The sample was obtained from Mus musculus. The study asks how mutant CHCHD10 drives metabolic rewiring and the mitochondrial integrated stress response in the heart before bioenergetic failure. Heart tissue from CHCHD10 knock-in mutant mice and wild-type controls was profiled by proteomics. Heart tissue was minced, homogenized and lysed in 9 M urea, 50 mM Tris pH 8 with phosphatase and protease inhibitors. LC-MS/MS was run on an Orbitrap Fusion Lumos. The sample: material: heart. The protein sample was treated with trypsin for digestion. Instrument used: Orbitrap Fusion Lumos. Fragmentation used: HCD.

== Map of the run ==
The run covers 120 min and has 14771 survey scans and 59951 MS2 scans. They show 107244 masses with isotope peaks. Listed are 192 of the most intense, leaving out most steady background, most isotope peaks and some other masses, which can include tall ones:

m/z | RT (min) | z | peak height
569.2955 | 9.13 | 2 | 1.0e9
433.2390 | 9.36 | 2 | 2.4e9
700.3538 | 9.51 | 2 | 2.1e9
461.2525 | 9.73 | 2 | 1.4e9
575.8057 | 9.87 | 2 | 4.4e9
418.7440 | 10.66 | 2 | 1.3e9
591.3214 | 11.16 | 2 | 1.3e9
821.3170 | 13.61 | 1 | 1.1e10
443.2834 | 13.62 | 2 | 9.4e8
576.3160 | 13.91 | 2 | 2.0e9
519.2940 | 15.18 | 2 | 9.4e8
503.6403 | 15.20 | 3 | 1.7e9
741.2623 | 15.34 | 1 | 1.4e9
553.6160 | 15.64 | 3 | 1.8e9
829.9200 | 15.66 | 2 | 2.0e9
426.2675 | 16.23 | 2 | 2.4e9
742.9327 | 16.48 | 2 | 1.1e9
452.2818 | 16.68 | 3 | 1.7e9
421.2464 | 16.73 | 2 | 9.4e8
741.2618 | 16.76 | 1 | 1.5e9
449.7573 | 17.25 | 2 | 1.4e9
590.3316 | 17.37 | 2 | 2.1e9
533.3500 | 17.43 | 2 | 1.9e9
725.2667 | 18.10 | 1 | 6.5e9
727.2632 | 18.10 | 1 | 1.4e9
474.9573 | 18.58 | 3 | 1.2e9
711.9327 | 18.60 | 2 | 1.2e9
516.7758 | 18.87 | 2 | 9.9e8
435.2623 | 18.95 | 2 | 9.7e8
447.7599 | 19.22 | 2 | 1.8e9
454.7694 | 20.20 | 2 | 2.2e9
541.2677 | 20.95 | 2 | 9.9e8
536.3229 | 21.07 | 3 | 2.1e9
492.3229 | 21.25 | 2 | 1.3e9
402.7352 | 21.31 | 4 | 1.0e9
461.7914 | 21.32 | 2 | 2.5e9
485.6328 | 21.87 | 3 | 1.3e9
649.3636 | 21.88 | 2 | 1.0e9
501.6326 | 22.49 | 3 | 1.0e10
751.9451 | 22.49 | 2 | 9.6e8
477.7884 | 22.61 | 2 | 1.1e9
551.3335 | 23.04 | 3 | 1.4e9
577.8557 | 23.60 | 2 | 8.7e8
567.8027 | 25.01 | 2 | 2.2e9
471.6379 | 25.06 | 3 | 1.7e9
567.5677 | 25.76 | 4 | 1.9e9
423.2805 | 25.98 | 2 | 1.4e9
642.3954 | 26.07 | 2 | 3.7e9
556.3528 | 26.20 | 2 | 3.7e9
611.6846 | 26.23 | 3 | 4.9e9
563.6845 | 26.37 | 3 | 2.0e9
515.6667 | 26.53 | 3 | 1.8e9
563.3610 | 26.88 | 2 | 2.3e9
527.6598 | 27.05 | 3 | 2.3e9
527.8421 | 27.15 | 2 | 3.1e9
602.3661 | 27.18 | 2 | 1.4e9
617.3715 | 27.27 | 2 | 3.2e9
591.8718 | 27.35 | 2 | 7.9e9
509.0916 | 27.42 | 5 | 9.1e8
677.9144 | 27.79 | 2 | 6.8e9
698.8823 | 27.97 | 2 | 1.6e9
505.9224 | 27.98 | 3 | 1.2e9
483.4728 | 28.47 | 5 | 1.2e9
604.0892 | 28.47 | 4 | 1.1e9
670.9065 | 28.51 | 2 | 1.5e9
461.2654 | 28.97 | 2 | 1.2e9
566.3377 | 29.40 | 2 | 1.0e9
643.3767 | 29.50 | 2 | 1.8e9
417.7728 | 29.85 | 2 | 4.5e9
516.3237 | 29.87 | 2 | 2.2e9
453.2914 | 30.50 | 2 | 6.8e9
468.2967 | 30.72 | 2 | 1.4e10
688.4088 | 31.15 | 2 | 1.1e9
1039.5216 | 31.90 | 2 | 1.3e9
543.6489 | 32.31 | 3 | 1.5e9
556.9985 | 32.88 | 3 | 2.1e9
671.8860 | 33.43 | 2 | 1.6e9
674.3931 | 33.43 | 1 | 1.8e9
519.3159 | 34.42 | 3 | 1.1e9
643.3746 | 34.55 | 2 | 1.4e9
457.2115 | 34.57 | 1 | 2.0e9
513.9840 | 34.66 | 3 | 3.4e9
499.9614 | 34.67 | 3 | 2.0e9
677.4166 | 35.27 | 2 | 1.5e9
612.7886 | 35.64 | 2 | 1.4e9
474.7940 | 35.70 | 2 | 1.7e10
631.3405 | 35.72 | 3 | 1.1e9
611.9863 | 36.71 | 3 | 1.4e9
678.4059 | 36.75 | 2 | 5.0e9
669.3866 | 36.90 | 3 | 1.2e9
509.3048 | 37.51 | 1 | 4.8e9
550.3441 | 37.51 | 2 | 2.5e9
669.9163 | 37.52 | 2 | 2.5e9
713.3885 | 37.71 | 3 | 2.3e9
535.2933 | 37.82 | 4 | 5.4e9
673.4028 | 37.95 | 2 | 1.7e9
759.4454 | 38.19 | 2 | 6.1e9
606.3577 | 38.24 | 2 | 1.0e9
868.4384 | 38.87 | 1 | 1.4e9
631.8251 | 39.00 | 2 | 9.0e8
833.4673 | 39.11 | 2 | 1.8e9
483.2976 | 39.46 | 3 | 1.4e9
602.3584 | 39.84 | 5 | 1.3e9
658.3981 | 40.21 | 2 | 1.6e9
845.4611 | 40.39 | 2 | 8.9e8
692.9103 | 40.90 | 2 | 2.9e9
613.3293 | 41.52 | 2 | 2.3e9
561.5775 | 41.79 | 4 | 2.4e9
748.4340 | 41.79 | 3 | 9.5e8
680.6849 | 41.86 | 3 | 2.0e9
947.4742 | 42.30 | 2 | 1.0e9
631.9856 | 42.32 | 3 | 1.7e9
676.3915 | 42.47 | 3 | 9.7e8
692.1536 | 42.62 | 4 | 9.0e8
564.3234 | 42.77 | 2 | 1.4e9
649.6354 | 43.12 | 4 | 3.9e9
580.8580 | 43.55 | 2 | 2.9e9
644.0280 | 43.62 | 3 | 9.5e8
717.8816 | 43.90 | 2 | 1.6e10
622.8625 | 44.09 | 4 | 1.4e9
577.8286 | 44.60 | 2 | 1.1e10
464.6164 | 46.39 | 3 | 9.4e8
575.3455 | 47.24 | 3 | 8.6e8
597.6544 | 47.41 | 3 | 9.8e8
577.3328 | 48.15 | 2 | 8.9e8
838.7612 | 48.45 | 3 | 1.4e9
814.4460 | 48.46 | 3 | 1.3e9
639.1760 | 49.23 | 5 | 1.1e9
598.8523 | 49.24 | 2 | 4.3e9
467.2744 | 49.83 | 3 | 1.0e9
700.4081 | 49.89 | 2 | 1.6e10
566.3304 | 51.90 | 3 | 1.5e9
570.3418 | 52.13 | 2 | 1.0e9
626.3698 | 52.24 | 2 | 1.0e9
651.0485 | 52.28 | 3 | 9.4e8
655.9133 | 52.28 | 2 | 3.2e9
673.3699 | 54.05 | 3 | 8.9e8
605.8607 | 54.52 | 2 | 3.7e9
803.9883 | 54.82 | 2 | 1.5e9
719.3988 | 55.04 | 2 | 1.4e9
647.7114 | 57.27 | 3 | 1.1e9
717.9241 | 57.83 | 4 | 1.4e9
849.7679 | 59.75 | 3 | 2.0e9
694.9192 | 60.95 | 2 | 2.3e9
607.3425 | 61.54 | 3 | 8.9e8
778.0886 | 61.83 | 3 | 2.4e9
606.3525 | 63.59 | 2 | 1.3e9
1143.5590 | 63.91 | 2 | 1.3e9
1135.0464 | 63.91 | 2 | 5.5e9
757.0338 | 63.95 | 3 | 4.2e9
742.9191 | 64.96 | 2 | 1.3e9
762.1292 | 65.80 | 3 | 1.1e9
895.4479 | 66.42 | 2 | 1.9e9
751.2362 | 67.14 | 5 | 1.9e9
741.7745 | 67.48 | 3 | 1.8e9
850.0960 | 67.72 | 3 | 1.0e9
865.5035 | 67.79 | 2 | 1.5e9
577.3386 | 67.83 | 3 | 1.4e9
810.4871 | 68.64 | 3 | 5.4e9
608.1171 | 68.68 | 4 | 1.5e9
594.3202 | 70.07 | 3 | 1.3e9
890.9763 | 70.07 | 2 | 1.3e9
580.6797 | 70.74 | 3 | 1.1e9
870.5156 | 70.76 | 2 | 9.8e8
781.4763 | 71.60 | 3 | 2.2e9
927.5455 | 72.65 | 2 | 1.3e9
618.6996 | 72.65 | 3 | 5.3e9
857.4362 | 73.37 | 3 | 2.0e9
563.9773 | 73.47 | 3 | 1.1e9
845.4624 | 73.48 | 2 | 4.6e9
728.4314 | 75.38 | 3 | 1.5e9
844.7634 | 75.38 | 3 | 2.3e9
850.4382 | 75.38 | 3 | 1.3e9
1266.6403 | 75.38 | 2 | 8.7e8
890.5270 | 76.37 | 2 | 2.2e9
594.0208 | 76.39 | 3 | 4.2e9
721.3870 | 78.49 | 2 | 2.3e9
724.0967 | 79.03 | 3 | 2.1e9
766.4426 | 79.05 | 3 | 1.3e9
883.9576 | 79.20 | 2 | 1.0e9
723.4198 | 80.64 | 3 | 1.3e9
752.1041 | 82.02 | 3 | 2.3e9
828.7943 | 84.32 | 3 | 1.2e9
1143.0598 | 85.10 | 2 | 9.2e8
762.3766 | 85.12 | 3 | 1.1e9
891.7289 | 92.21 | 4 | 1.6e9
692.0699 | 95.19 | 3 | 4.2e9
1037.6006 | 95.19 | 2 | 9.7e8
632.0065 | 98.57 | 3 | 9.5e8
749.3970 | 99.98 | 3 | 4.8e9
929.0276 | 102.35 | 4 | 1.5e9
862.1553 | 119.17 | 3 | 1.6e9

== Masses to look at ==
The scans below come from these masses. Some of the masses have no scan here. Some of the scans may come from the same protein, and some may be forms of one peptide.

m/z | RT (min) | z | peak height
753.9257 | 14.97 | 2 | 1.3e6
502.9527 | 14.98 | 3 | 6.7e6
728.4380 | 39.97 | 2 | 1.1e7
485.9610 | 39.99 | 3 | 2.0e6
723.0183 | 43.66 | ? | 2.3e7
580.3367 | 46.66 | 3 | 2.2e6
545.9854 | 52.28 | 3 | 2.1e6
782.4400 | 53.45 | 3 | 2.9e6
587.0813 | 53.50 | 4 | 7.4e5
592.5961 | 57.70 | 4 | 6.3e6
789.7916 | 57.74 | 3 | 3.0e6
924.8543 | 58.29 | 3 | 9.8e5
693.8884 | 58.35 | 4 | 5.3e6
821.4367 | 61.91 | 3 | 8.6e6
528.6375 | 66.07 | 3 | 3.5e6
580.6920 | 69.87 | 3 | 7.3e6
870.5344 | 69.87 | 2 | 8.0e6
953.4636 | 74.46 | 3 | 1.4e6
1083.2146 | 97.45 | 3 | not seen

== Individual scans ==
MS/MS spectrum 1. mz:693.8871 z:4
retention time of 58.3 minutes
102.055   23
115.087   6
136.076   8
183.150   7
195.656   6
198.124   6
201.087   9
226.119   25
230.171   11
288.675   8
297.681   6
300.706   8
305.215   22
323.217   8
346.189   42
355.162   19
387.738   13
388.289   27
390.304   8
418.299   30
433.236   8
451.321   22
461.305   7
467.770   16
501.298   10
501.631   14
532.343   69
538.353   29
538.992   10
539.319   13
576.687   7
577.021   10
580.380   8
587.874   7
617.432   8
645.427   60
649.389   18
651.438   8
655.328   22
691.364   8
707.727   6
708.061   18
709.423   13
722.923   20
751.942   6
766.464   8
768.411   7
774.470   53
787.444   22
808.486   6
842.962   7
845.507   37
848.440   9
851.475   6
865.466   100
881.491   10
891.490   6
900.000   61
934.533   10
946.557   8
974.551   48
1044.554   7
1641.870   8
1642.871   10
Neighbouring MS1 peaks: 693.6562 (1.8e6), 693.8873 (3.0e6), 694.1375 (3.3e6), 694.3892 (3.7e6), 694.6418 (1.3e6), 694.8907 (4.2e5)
Ranked matches: {"[TMTpro]-INLEAEPQEFK[TMTpro]PIGTAHNR": "99%"}
From: PDZ and LIM domain protein 3 (Pdlim3, O70209)
Peak assignments: 865.466 -> y8; 532.343 -> b2; 900.000 -> y13++; 645.427 -> b3; 774.470 -> b4; 974.551 -> b6; 845.507 -> b5; 418.299 -> b1; 226.119 -> internal-PQ; 102.055 -> Imm-E; 787.444 -> y11++; 655.328 -> y6; 305.215 -> intact tag; 722.923 -> y10++; 355.162 -> internal-EPQ; 649.389 -> y9++; 709.423 -> internal-EFK[TMTpro]; 934.533 -> internal-PQEFK[TMTpro]; 201.087 -> internal-EA; 848.440 -> y8-NH3; 580.380 -> internal-FK[TMTpro]; 617.432 -> a3; 433.236 -> y8++; 946.557 -> a6; 390.304 -> a1; 768.411 -> y7; 842.962 -> y12-NH3++; 851.475 -> y12++; 198.124 -> internal-PQ-CO; 891.490 -> y13-NH3++

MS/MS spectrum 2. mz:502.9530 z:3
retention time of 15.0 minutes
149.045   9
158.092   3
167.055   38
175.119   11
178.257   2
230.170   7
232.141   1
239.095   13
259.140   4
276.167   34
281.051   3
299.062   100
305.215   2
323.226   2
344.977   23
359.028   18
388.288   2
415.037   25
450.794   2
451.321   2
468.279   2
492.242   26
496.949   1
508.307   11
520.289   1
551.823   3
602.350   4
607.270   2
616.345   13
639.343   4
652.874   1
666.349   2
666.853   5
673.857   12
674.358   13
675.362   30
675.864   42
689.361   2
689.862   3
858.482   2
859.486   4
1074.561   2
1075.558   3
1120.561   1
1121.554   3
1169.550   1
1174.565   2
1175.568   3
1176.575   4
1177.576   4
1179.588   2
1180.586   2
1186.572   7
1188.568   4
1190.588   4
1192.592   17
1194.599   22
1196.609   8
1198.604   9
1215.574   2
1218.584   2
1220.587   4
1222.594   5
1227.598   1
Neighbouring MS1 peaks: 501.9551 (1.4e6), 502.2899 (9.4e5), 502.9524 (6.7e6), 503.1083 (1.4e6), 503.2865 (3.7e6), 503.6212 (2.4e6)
Ranked matches: {"[TMTpro]-YK[TMTpro]DSETR": "99%"}
From: Protein disulfide isomerase Creld1 (Creld1, Q91XD7)
Peak assignments: 276.167 -> y2; 492.242 -> y4; 616.345 -> b5++; 508.307 -> b3++; 175.119 -> y1; 259.140 -> y2-NH3; 551.823 -> b4++; 158.092 -> y1-NH3; 450.794 -> b2++; 468.279 -> b1; 305.215 -> intact tag; 607.270 -> y5; 496.949 -> parent-H2O+++; 520.289 -> y6++

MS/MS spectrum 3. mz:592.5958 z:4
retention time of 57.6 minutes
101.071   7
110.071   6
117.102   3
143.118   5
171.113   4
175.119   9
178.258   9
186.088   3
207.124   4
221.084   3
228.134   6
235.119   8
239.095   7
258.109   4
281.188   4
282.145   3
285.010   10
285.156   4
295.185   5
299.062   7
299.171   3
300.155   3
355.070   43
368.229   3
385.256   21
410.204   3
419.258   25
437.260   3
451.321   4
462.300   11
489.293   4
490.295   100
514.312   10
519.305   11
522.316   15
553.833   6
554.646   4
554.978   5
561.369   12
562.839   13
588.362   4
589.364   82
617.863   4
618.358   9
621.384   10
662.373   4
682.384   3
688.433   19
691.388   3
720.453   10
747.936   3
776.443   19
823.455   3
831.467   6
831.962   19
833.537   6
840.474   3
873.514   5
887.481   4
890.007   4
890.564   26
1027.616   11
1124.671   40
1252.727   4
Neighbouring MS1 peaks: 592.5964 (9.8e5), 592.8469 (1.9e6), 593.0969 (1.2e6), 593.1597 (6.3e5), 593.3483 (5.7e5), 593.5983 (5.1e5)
Ranked matches: {"[TMTpro]-NAVVQGLEQPHGLVVHPLR": "99%"}
From: Prolow-density lipoprotein receptor-related protein 1 (Lrp1, Q91ZX7)
Peak assignments: 490.295 -> b2; 589.364 -> b3; 1124.671 -> y10; 890.564 -> y8; 419.258 -> b1; 385.256 -> y3; 688.433 -> b4; 831.962 -> y15-NH3++; 776.443 -> y14++; 522.316 -> y4; 562.839 -> y10++; 561.369 -> a3; 1027.616 -> y9; 462.300 -> a2; 621.384 -> y5; 514.312 -> y9++; 720.453 -> y6; 175.119 -> y1; 618.358 -> y11-NH3++; 235.119 -> internal-PH; 101.071 -> Imm-Q; 110.071 -> Imm-H; 831.467 -> y15-H2O++; 228.134 -> internal-VQ; 833.537 -> y7; 143.118 -> internal-AV-CO; 873.514 -> b6; 207.124 -> internal-PH-CO; 171.113 -> internal-AV; 258.109 -> internal-EQ; 285.156 -> internal-VQG; 890.007 -> y16++; 1252.727 -> y11; 368.229 -> y3-NH3; 282.145 -> internal-GLE-H2O; 691.388 -> y12++; 299.171 -> internal-QGL; 186.088 -> internal-QG; 840.474 -> y15++; 300.155 -> internal-GLE; 747.936 -> y13++; 682.384 -> y12-H2O++

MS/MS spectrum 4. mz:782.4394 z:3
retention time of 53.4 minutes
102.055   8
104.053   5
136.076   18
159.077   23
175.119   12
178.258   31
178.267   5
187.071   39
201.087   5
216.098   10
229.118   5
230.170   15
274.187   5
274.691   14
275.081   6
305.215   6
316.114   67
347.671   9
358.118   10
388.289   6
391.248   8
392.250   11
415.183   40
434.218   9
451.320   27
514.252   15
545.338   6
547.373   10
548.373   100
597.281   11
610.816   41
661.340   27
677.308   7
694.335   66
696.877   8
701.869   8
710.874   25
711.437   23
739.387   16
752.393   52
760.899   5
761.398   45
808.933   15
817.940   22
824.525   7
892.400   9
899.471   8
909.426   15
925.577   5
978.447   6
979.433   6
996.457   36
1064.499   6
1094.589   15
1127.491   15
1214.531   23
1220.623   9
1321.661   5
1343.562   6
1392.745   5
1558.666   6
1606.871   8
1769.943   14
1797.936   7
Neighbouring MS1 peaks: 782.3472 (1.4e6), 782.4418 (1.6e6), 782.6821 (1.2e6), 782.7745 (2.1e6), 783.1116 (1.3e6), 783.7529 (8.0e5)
Ranked matches: {"[TMTpro]-TRPPEGYDTVTLYPK[TMTpro]": "99%"}
From: PDZ and LIM domain protein 3 (Pdlim3, O70209)
Peak assignments: 548.373 -> y2; 752.393 -> b11-H2O++; 761.398 -> b11++; 610.816 -> b8++; 187.071 -> internal-EG; 661.340 -> b9++; 451.320 -> y1; 710.874 -> b10++; 711.437 -> y3; 159.077 -> internal-EG-CO; 817.940 -> b12++; 136.076 -> Imm-Y; 808.933 -> b12-H2O++; 274.691 -> y2++; 1769.943 -> a13; 1220.623 -> b8; 899.471 -> b13++; 701.869 -> b10-H2O++; 102.055 -> Imm-E; 1797.936 -> b13; 824.525 -> y4; 545.338 -> b2-NH3; 305.215 -> intact tag; 925.577 -> y5; 1321.661 -> b9

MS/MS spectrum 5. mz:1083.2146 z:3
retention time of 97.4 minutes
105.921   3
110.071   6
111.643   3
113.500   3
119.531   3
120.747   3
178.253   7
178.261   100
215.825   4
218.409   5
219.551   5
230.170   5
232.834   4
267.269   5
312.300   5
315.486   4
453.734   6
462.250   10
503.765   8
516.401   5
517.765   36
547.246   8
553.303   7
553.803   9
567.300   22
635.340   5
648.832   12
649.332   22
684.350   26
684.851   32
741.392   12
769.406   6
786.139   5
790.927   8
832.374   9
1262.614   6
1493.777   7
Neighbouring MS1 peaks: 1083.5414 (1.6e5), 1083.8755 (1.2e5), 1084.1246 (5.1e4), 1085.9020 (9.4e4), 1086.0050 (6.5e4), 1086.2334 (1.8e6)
Ranked matches: {"[TMTpro]-YAETHQVYALVLVSAYTSDLGDENER": "90%"}
From: Serine hydrolase RBBP9 (Rbbp9, O88851)
Peak assignments: 517.765 -> b6++; 684.851 -> b9++ iso1; 684.350 -> b9++; 567.300 -> b7++; 648.832 -> b8++; 832.374 -> y7; 547.246 -> y4; 453.734 -> b5++; 769.406 -> b4; 110.071 -> Imm-H

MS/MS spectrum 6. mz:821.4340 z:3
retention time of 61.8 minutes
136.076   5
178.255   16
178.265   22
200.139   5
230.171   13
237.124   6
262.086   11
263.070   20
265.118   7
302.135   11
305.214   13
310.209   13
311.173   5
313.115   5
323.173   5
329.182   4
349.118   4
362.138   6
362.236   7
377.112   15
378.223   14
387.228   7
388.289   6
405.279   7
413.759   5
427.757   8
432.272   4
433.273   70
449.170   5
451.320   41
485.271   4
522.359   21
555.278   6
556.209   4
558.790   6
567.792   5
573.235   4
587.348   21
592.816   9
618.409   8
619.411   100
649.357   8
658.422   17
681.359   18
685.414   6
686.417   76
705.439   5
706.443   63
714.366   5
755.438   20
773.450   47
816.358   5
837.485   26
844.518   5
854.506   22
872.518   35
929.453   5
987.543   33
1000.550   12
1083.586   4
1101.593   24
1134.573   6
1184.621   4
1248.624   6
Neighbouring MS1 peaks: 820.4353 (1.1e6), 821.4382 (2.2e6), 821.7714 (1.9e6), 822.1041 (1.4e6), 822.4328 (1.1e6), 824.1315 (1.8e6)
Ranked matches: {"[TMTpro]-GAPGVSVDM[Oxidation]NITYMSPAK[TMTpro]": "99%"}
From: Acyl-coenzyme A thioesterase 13 (Acot13, Q9CQR4)
Peak assignments: 619.411 -> y3; 686.417 -> b5; 433.273 -> b2; 706.443 -> y4; 773.450 -> b6; 451.320 -> y1; 872.518 -> b7; 987.543 -> b8; 837.485 -> y5; 1101.593 -> y7; 854.506 -> b7-H2O; 522.359 -> y2; 587.348 -> b4; 263.070 -> internal-DM[Oxidation]; 755.438 -> b6-H2O; 658.422 -> a5; 377.112 -> internal-DM[Oxidation]N; 310.209 -> y3++; 305.214 -> intact tag; 1000.550 -> y6; 302.135 -> internal-SVD; 262.086 -> internal-M[Oxidation]N; 405.279 -> a2; 362.236 -> b1; 265.118 -> internal-TY; 555.278 -> internal-PGVSVD; 1248.624 -> b10; 237.124 -> internal-TY-CO; 1134.573 -> b9; 362.138 -> internal-VDM[Oxidation]; 449.170 -> internal-SVDM[Oxidation]; 311.173 -> internal-NIT-H2O; 136.076 -> Imm-Y; 844.518 -> a7; 1083.586 -> y7-H2O; 1184.621 -> b10-CH4SO; 329.182 -> internal-NIT

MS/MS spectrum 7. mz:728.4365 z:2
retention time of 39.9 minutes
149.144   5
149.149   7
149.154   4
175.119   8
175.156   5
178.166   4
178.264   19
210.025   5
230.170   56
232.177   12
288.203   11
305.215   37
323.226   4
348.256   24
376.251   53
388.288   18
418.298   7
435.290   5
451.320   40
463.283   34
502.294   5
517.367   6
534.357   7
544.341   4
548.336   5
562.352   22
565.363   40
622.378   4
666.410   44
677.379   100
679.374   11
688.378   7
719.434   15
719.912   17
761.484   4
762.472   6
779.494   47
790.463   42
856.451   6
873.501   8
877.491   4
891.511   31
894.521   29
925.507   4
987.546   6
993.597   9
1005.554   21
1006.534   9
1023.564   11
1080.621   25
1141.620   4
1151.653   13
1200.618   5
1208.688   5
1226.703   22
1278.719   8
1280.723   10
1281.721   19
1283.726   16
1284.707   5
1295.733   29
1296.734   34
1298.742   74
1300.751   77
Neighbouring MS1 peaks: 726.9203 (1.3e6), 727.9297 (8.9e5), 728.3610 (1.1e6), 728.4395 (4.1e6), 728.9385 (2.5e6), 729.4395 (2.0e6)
Ranked matches: {"[TMTpro]-ASVDLTNK[TMTpro]": "99%"}
From: Acyl-coenzyme A thioesterase 13 (Acot13, Q9CQR4)
Peak assignments: 677.379 -> b4; 376.251 -> b1; 779.494 -> y4; 666.410 -> y3; 790.463 -> b5; 451.320 -> y1; 565.363 -> y2; 305.215 -> intact tag; 463.283 -> b2; 891.511 -> b6; 894.521 -> y5; 1080.621 -> y7; 348.256 -> a1; 562.352 -> b3; 1005.554 -> b7; 719.434 -> parent-H2O++; 993.597 -> y6; 873.501 -> b6-H2O; 534.357 -> a3; 762.472 -> y4-NH3; 987.546 -> b7-H2O; 548.336 -> y2-NH3; 435.290 -> a2; 877.491 -> y5-NH3; 544.341 -> b3-H2O; 761.484 -> y4-H2O

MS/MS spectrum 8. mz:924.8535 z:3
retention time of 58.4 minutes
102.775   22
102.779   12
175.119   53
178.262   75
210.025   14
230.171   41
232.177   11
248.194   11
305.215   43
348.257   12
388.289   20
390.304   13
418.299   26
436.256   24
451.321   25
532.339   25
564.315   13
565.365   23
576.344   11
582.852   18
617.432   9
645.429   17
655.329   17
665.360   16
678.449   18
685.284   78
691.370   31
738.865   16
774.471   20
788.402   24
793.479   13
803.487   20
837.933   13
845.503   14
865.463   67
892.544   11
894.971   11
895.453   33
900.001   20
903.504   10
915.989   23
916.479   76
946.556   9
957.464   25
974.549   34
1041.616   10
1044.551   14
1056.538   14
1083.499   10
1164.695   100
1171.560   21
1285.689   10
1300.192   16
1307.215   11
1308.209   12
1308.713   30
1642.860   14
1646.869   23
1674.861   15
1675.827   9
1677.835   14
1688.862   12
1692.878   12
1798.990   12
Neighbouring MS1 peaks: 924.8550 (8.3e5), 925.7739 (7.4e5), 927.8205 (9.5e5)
The same neutral mass as scan 1, in a different charge state and at about the same time. The peaks in common include scan 1's b2, b3, b4, b5, b6, y6, y8 and y13++.
Ranked matches: {"[TMTpro]-INLEAEPQEFK[TMTpro]PIGTAHNR": "99%"}
From: PDZ and LIM domain protein 3 (Pdlim3, O70209)
Peak assignments: 865.463 -> y8; 175.119 -> y1; 305.215 -> intact tag; 974.549 -> b6; 418.299 -> b1; 532.339 -> b2; 774.471 -> b4; 900.001 -> y13++; 645.429 -> b3; 655.329 -> y6; 845.503 -> b5; 390.304 -> a1; 1798.990 -> y13; 946.556 -> a6; 617.432 -> a3

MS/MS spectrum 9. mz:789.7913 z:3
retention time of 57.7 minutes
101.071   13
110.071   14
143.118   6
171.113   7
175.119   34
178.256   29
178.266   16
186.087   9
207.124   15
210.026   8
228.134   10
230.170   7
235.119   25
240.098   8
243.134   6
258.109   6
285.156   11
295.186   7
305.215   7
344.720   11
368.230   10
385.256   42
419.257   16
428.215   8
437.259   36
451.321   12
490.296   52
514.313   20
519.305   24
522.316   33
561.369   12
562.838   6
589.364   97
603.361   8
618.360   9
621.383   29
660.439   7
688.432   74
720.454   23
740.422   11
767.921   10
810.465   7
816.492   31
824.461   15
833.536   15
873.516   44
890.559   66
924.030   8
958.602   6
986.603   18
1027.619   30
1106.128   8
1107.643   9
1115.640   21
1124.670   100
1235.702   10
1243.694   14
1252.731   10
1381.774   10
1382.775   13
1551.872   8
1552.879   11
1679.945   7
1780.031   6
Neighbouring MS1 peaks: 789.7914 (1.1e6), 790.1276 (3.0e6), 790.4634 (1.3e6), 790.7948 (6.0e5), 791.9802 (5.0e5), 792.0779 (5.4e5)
The same neutral mass as scan 3, in a different charge state and at about the same time. Shared peaks include scan 3's y6, y7, y8, y9, y9++, y10, y10++ and y11.
Ranked matches: {"[TMTpro]-NAVVQGLEQPHGLVVHPLR": "99%"}
From: Prolow-density lipoprotein receptor-related protein 1 (Lrp1, Q91ZX7)
Peak assignments: 1124.670 -> y10; 589.364 -> b3; 688.432 -> b4; 890.559 -> y8; 490.296 -> b2; 873.516 -> b6; 385.256 -> y3; 175.119 -> y1; 522.316 -> y4; 816.492 -> b5; 1027.619 -> y9; 621.383 -> y5; 235.119 -> internal-PH; 720.454 -> y6; 1115.640 -> b8; 514.313 -> y9++; 986.603 -> b7; 419.257 -> b1; 824.461 -> b13++; 207.124 -> internal-PH-CO; 833.536 -> y7; 110.071 -> Imm-H; 1243.694 -> b9; 101.071 -> Imm-Q; 1382.775 -> y12 iso1; 561.369 -> a3; 1552.879 -> y14 iso1; 285.156 -> internal-VQG; 228.134 -> internal-VQ; 1381.774 -> y12; 1252.731 -> y11; 368.230 -> y3-NH3; 767.921 -> b12++; 1235.702 -> y11-NH3; 186.087 -> internal-QG; 1107.643 -> y10-NH3; 618.360 -> y11-NH3++; 1551.872 -> y14; 603.361 -> internal-PHGLVV; 240.098 -> internal-EQ-H2O; 428.215 -> internal-QGLE; 305.215 -> intact tag; 1679.945 -> y15; 171.113 -> internal-AV; 660.439 -> a4; 258.109 -> internal-EQ; 243.134 -> internal-LE; 143.118 -> internal-AV-CO; 562.838 -> y10++; 958.602 -> a7

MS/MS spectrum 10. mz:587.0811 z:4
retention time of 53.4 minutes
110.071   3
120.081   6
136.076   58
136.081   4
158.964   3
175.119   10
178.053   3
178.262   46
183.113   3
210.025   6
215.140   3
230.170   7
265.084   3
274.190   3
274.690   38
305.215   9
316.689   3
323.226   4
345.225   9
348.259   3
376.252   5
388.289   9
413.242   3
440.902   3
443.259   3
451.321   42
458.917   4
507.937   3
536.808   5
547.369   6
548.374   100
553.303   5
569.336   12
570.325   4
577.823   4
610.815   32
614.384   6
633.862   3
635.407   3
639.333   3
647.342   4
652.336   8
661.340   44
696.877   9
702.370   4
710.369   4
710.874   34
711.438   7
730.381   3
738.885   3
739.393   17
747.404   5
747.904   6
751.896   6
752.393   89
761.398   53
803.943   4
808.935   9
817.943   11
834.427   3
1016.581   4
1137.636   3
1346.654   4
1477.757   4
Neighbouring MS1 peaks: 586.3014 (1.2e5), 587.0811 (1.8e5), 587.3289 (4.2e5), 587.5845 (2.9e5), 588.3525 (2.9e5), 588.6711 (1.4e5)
Same neutral mass as scan 4, in a different charge state and at about the same time. The peaks in common include that scan's b9++, b10++, b11++, b12++, y1, y2, y2++ and y3.
Ranked matches: {"[TMTpro]-TRPPEGYDTVTLYPK[TMTpro]": "99%"}
From: PDZ and LIM domain protein 3 (Pdlim3, O70209)
Peak assignments: 548.374 -> y2; 752.393 -> b11-H2O++; 136.076 -> Imm-Y; 761.398 -> b11++; 661.340 -> b9++; 451.321 -> y1; 274.690 -> y2++; 710.874 -> b10++; 610.815 -> b8++; 817.943 -> b12++; 808.935 -> b12-H2O++; 305.215 -> intact tag; 652.336 -> b9-H2O++; 711.438 -> y3; 553.303 -> b7++; 443.259 -> b5++; 215.140 -> internal-TL

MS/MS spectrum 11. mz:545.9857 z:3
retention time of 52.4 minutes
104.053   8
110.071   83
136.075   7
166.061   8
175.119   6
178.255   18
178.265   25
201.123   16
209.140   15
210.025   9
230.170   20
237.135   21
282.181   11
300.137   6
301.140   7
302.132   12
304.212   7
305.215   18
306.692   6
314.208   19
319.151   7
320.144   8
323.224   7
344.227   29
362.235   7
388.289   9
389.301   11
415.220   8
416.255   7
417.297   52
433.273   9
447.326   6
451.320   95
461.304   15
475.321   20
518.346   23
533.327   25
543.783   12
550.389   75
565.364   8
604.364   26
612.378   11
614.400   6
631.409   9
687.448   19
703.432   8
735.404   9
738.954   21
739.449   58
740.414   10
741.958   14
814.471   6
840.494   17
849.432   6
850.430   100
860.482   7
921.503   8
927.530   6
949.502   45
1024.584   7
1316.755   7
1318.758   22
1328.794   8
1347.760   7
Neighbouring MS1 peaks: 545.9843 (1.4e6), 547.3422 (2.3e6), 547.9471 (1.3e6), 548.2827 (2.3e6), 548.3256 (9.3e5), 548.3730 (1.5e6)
Ranked matches: {"[TMTpro]-IDAMDVHVK[TMTpro]": "99%"}
From: Prolow-density lipoprotein receptor-related protein 1 (Lrp1, Q91ZX7)
Peak assignments: 850.430 -> b5; 451.320 -> y1; 110.071 -> Imm-H; 550.389 -> y2; 949.502 -> b6; 344.227 -> y3++; 604.364 -> b3; 533.327 -> b2; 237.135 -> internal-VH; 687.448 -> y3; 305.215 -> intact tag; 209.140 -> internal-VH-CO; 543.783 -> b7++; 735.404 -> b4; 104.053 -> Imm-M; 921.503 -> a6

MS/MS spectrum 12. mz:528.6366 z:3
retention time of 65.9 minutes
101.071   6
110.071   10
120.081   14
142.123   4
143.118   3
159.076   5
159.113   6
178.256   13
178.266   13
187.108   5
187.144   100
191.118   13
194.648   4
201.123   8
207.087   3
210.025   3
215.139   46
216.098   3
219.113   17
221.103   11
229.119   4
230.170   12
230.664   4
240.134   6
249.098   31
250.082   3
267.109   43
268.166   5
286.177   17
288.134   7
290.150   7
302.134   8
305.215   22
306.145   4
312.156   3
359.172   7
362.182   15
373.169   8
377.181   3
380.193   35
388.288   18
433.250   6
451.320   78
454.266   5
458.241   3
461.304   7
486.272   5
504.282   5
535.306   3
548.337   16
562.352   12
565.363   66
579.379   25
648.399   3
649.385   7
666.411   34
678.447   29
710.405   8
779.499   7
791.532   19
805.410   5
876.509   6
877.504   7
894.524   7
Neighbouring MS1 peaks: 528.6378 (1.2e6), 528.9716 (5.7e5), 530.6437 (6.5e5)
Compared with scan 7, this peptide measures about 128.03 Da heavier. Recurring here: that scan's y1, y2, y3, y4 and y5. Shifted by that mass: scan 7's b1 to 504.282 (b5 here), b4 to 805.410 (b8 here).
Ranked matches: {"TLAFASVDLTNK[TMTpro]": "99%"}
From: Acyl-coenzyme A thioesterase 13 (Acot13, Q9CQR4)
Peak assignments: 187.144 -> a2; 451.320 -> y1; 565.363 -> y2; 215.139 -> b2; 666.411 -> y3; 305.215 -> intact tag; 219.113 -> internal-AF; 286.177 -> b3; 548.337 -> y2-NH3; 120.081 -> Imm-F; 191.118 -> internal-AF-CO; 201.123 -> internal-DL-CO; 302.134 -> internal-SVD; 373.169 -> internal-ASVD; 649.385 -> y3-NH3; 288.134 -> internal-FAS-H2O; 894.524 -> y5; 779.499 -> y4; 877.504 -> y5-NH3; 290.150 -> internal-AFA; 876.509 -> y5-H2O; 433.250 -> b4; 159.113 -> internal-SV-CO; 486.272 -> b5-H2O; 805.410 -> b8; 268.166 -> b3-H2O; 187.108 -> internal-SV; 159.076 -> internal-AS; 504.282 -> b5; 229.119 -> internal-DL; 306.145 -> internal-FAS; 377.181 -> internal-AFAS; 648.399 -> y3-H2O; 216.098 -> internal-TN

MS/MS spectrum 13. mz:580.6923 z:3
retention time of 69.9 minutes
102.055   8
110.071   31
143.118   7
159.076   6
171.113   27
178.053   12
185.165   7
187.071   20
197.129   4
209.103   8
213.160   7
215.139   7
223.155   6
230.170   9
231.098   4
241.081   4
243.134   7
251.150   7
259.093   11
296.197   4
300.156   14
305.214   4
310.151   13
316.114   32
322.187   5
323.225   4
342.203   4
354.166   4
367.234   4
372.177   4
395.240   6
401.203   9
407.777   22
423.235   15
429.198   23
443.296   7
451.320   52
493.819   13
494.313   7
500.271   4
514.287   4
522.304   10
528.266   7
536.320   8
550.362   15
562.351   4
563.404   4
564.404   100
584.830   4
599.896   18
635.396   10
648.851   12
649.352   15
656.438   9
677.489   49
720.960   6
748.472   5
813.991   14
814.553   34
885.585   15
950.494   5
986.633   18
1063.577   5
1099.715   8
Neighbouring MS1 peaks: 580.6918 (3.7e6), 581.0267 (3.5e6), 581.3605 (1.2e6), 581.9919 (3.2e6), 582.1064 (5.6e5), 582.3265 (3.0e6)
Ranked matches: {"IGEEIVITAHILK[TMTpro]": "99%"}
From: Acyl-coenzyme A thioesterase 13 (Acot13, Q9CQR4)
Peak assignments: 564.404 -> y2; 451.320 -> y1; 677.489 -> y3; 814.553 -> y4; 316.114 -> internal-GEE; 110.071 -> Imm-H; 171.113 -> b2; 429.198 -> b4; 407.777 -> y4++; 187.071 -> internal-GE; 599.896 -> y8++; 986.633 -> y6; 885.585 -> y5; 550.362 -> y7++; 423.235 -> internal-ITAH; 813.991 -> y12++; 300.156 -> b3; 493.819 -> y6++; 310.151 -> internal-TAH; 259.093 -> internal-EE; 656.438 -> y9++; 401.203 -> a4; 1099.715 -> y7; 102.055 -> Imm-E; 209.103 -> internal-AH; 251.150 -> internal-HI; 213.160 -> internal-IV; 185.165 -> internal-IV-CO; 215.139 -> internal-IT; 143.118 -> a2; 443.296 -> y5++; 243.134 -> internal-EI; 223.155 -> internal-HI-CO; 720.960 -> y10++; 159.076 -> internal-GE-CO; 322.187 -> internal-AHI; 1063.577 -> b10; 354.166 -> internal-EEI-H2O; 372.177 -> internal-EEI; 342.203 -> internal-EIV; 241.081 -> internal-EE-H2O; 231.098 -> internal-EE-CO; 305.214 -> intact tag; 197.129 -> internal-IT-H2O

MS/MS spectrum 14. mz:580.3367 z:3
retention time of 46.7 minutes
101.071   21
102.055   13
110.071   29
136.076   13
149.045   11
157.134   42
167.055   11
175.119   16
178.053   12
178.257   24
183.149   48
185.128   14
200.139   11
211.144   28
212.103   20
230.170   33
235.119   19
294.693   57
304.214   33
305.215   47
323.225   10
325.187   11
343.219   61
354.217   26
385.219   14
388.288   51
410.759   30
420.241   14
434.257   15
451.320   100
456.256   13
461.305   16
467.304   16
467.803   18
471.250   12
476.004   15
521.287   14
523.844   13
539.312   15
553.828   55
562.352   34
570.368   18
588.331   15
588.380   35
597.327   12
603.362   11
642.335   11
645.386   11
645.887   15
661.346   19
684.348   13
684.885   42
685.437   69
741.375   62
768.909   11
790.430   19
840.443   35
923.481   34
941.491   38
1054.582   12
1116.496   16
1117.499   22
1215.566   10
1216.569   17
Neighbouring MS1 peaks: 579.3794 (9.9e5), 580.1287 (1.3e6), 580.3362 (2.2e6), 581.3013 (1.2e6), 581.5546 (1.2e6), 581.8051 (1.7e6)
Ranked matches: {"[TMTpro]-ESYGVTLPHK[TMTpro]": "99%"}
From: OCIA domain-containing protein 1 (Ociad1, Q9CRD0)
Peak assignments: 451.320 -> y1; 685.437 -> y3; 741.375 -> b4; 343.219 -> y3++; 294.693 -> y2++; 305.215 -> intact tag; 941.491 -> b6; 588.380 -> y2; 840.443 -> b5; 923.481 -> b6-H2O; 110.071 -> Imm-H; 570.368 -> y2-H2O; 434.257 -> b1; 521.287 -> b2; 102.055 -> Imm-E; 136.076 -> Imm-Y; 684.348 -> b3; 1054.582 -> b7

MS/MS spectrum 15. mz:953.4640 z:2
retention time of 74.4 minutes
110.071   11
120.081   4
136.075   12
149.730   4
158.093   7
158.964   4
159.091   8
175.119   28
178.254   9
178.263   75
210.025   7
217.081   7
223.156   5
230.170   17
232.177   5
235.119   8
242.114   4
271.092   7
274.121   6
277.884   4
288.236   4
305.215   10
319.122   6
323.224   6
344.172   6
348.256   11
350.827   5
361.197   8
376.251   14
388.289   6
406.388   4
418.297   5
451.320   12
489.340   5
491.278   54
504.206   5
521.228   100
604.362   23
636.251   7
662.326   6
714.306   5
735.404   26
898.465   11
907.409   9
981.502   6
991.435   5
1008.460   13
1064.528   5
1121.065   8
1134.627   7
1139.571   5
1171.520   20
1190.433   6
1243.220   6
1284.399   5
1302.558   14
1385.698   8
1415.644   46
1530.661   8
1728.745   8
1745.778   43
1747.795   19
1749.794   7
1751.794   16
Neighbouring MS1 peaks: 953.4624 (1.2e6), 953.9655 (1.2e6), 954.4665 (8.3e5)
Ranked matches: none found

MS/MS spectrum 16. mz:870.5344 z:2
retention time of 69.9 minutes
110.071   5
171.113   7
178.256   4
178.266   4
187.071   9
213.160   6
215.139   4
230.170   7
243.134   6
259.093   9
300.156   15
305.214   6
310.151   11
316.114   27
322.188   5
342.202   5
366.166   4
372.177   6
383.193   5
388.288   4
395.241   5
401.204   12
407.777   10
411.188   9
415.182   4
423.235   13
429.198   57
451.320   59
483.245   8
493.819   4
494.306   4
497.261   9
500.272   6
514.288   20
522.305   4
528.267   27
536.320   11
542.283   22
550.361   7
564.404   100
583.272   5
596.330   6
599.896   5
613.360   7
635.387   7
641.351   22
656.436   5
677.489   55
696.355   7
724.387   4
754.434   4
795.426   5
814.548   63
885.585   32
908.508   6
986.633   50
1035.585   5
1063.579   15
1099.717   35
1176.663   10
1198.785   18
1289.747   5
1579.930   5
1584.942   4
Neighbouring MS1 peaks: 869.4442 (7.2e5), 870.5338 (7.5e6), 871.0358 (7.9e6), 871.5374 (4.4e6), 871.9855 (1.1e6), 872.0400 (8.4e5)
Same neutral mass as scan 13, at another charge and at about the same time. Shared peaks include scan 13's y4, y5, y6, y6++, y7, y7++, y8++ and y9++.
Ranked matches: {"IGEEIVITAHILK[TMTpro]": "99%"}
From: Acyl-coenzyme A thioesterase 13 (Acot13, Q9CQR4)
Peak assignments: 564.404 -> y2; 814.548 -> y4; 451.320 -> y1; 429.198 -> b4; 677.489 -> y3; 986.633 -> y6; 1099.717 -> y7; 885.585 -> y5; 316.114 -> internal-GEE; 542.283 -> b5; 641.351 -> b6; 514.288 -> a5; 1198.785 -> y8; 1063.579 -> b10; 300.156 -> b3; 423.235 -> internal-ITAH; 401.204 -> a4; 310.151 -> internal-TAH; 1176.663 -> b11; 187.071 -> internal-GE; 259.093 -> internal-EE; 411.188 -> b4-H2O; 613.360 -> a6; 171.113 -> b2; 550.361 -> y7++; 305.214 -> intact tag; 908.508 -> b9-H2O; 243.134 -> internal-EI; 213.160 -> internal-IV; 372.177 -> internal-EEI; 110.071 -> Imm-H; 656.436 -> y9++; 599.896 -> y8++; 1035.585 -> a10; 322.188 -> internal-AHI; 1289.747 -> b12; 342.202 -> internal-EIV; 215.139 -> internal-IT; 493.819 -> y6++; 754.434 -> b7

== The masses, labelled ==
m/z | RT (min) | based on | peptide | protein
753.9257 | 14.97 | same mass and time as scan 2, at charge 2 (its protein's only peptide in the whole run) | [TMTpro]-YK[TMTpro]DSETR | Creld1 (rests on one peptide)
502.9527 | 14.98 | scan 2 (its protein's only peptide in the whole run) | [TMTpro]-YK[TMTpro]DSETR | Creld1 (rests on one peptide)
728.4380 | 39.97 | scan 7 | [TMTpro]-ASVDLTNK[TMTpro] | Acot13
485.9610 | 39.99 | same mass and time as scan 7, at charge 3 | [TMTpro]-ASVDLTNK[TMTpro] | Acot13
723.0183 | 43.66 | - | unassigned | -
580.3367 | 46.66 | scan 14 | [TMTpro]-ESYGVTLPHK[TMTpro] | Ociad1
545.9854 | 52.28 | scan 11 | [TMTpro]-IDAMDVHVK[TMTpro] | Lrp1
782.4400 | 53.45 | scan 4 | [TMTpro]-TRPPEGYDTVTLYPK[TMTpro] | Pdlim3
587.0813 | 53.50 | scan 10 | [TMTpro]-TRPPEGYDTVTLYPK[TMTpro] | Pdlim3
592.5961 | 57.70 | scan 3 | [TMTpro]-NAVVQGLEQPHGLVVHPLR | Lrp1
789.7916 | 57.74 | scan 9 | [TMTpro]-NAVVQGLEQPHGLVVHPLR | Lrp1
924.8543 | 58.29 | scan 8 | [TMTpro]-INLEAEPQEFK[TMTpro]PIGTAHNR | Pdlim3
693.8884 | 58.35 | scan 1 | [TMTpro]-INLEAEPQEFK[TMTpro]PIGTAHNR | Pdlim3
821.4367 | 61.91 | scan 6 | [TMTpro]-GAPGVSVDM[Oxidation]NITYMSPAK[TMTpro] | Acot13
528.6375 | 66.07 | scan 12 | TLAFASVDLTNK[TMTpro] | Acot13
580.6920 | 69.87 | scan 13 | IGEEIVITAHILK[TMTpro] | Acot13
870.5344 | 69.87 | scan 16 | IGEEIVITAHILK[TMTpro] | Acot13
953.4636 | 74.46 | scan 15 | unassigned | -
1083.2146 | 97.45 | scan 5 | [TMTpro]-YAETHQVYALVLVSAYTSDLGDENER | Rbbp9

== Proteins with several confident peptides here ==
- Scans 1, 4, 8 and 10: 2 peptides of PDZ and LIM domain protein 3 (Pdlim3, O70209). These scans cover residues 103-121 and 301-315 of its 316 residues.
- Scans 3, 9 and 11: 2 peptides of Prolow-density lipoprotein receptor-related protein 1 (Lrp1, Q91ZX7). These scans cover residues 1696-1714 and 3903-3911 of its 4545 residues.
- Scans 6, 7, 12, 13 and 16: 4 peptides of Acyl-coenzyme A thioesterase 13 (Acot13, Q9CQR4). These scans cover residues 78-108 and 112-123 of its 140 residues.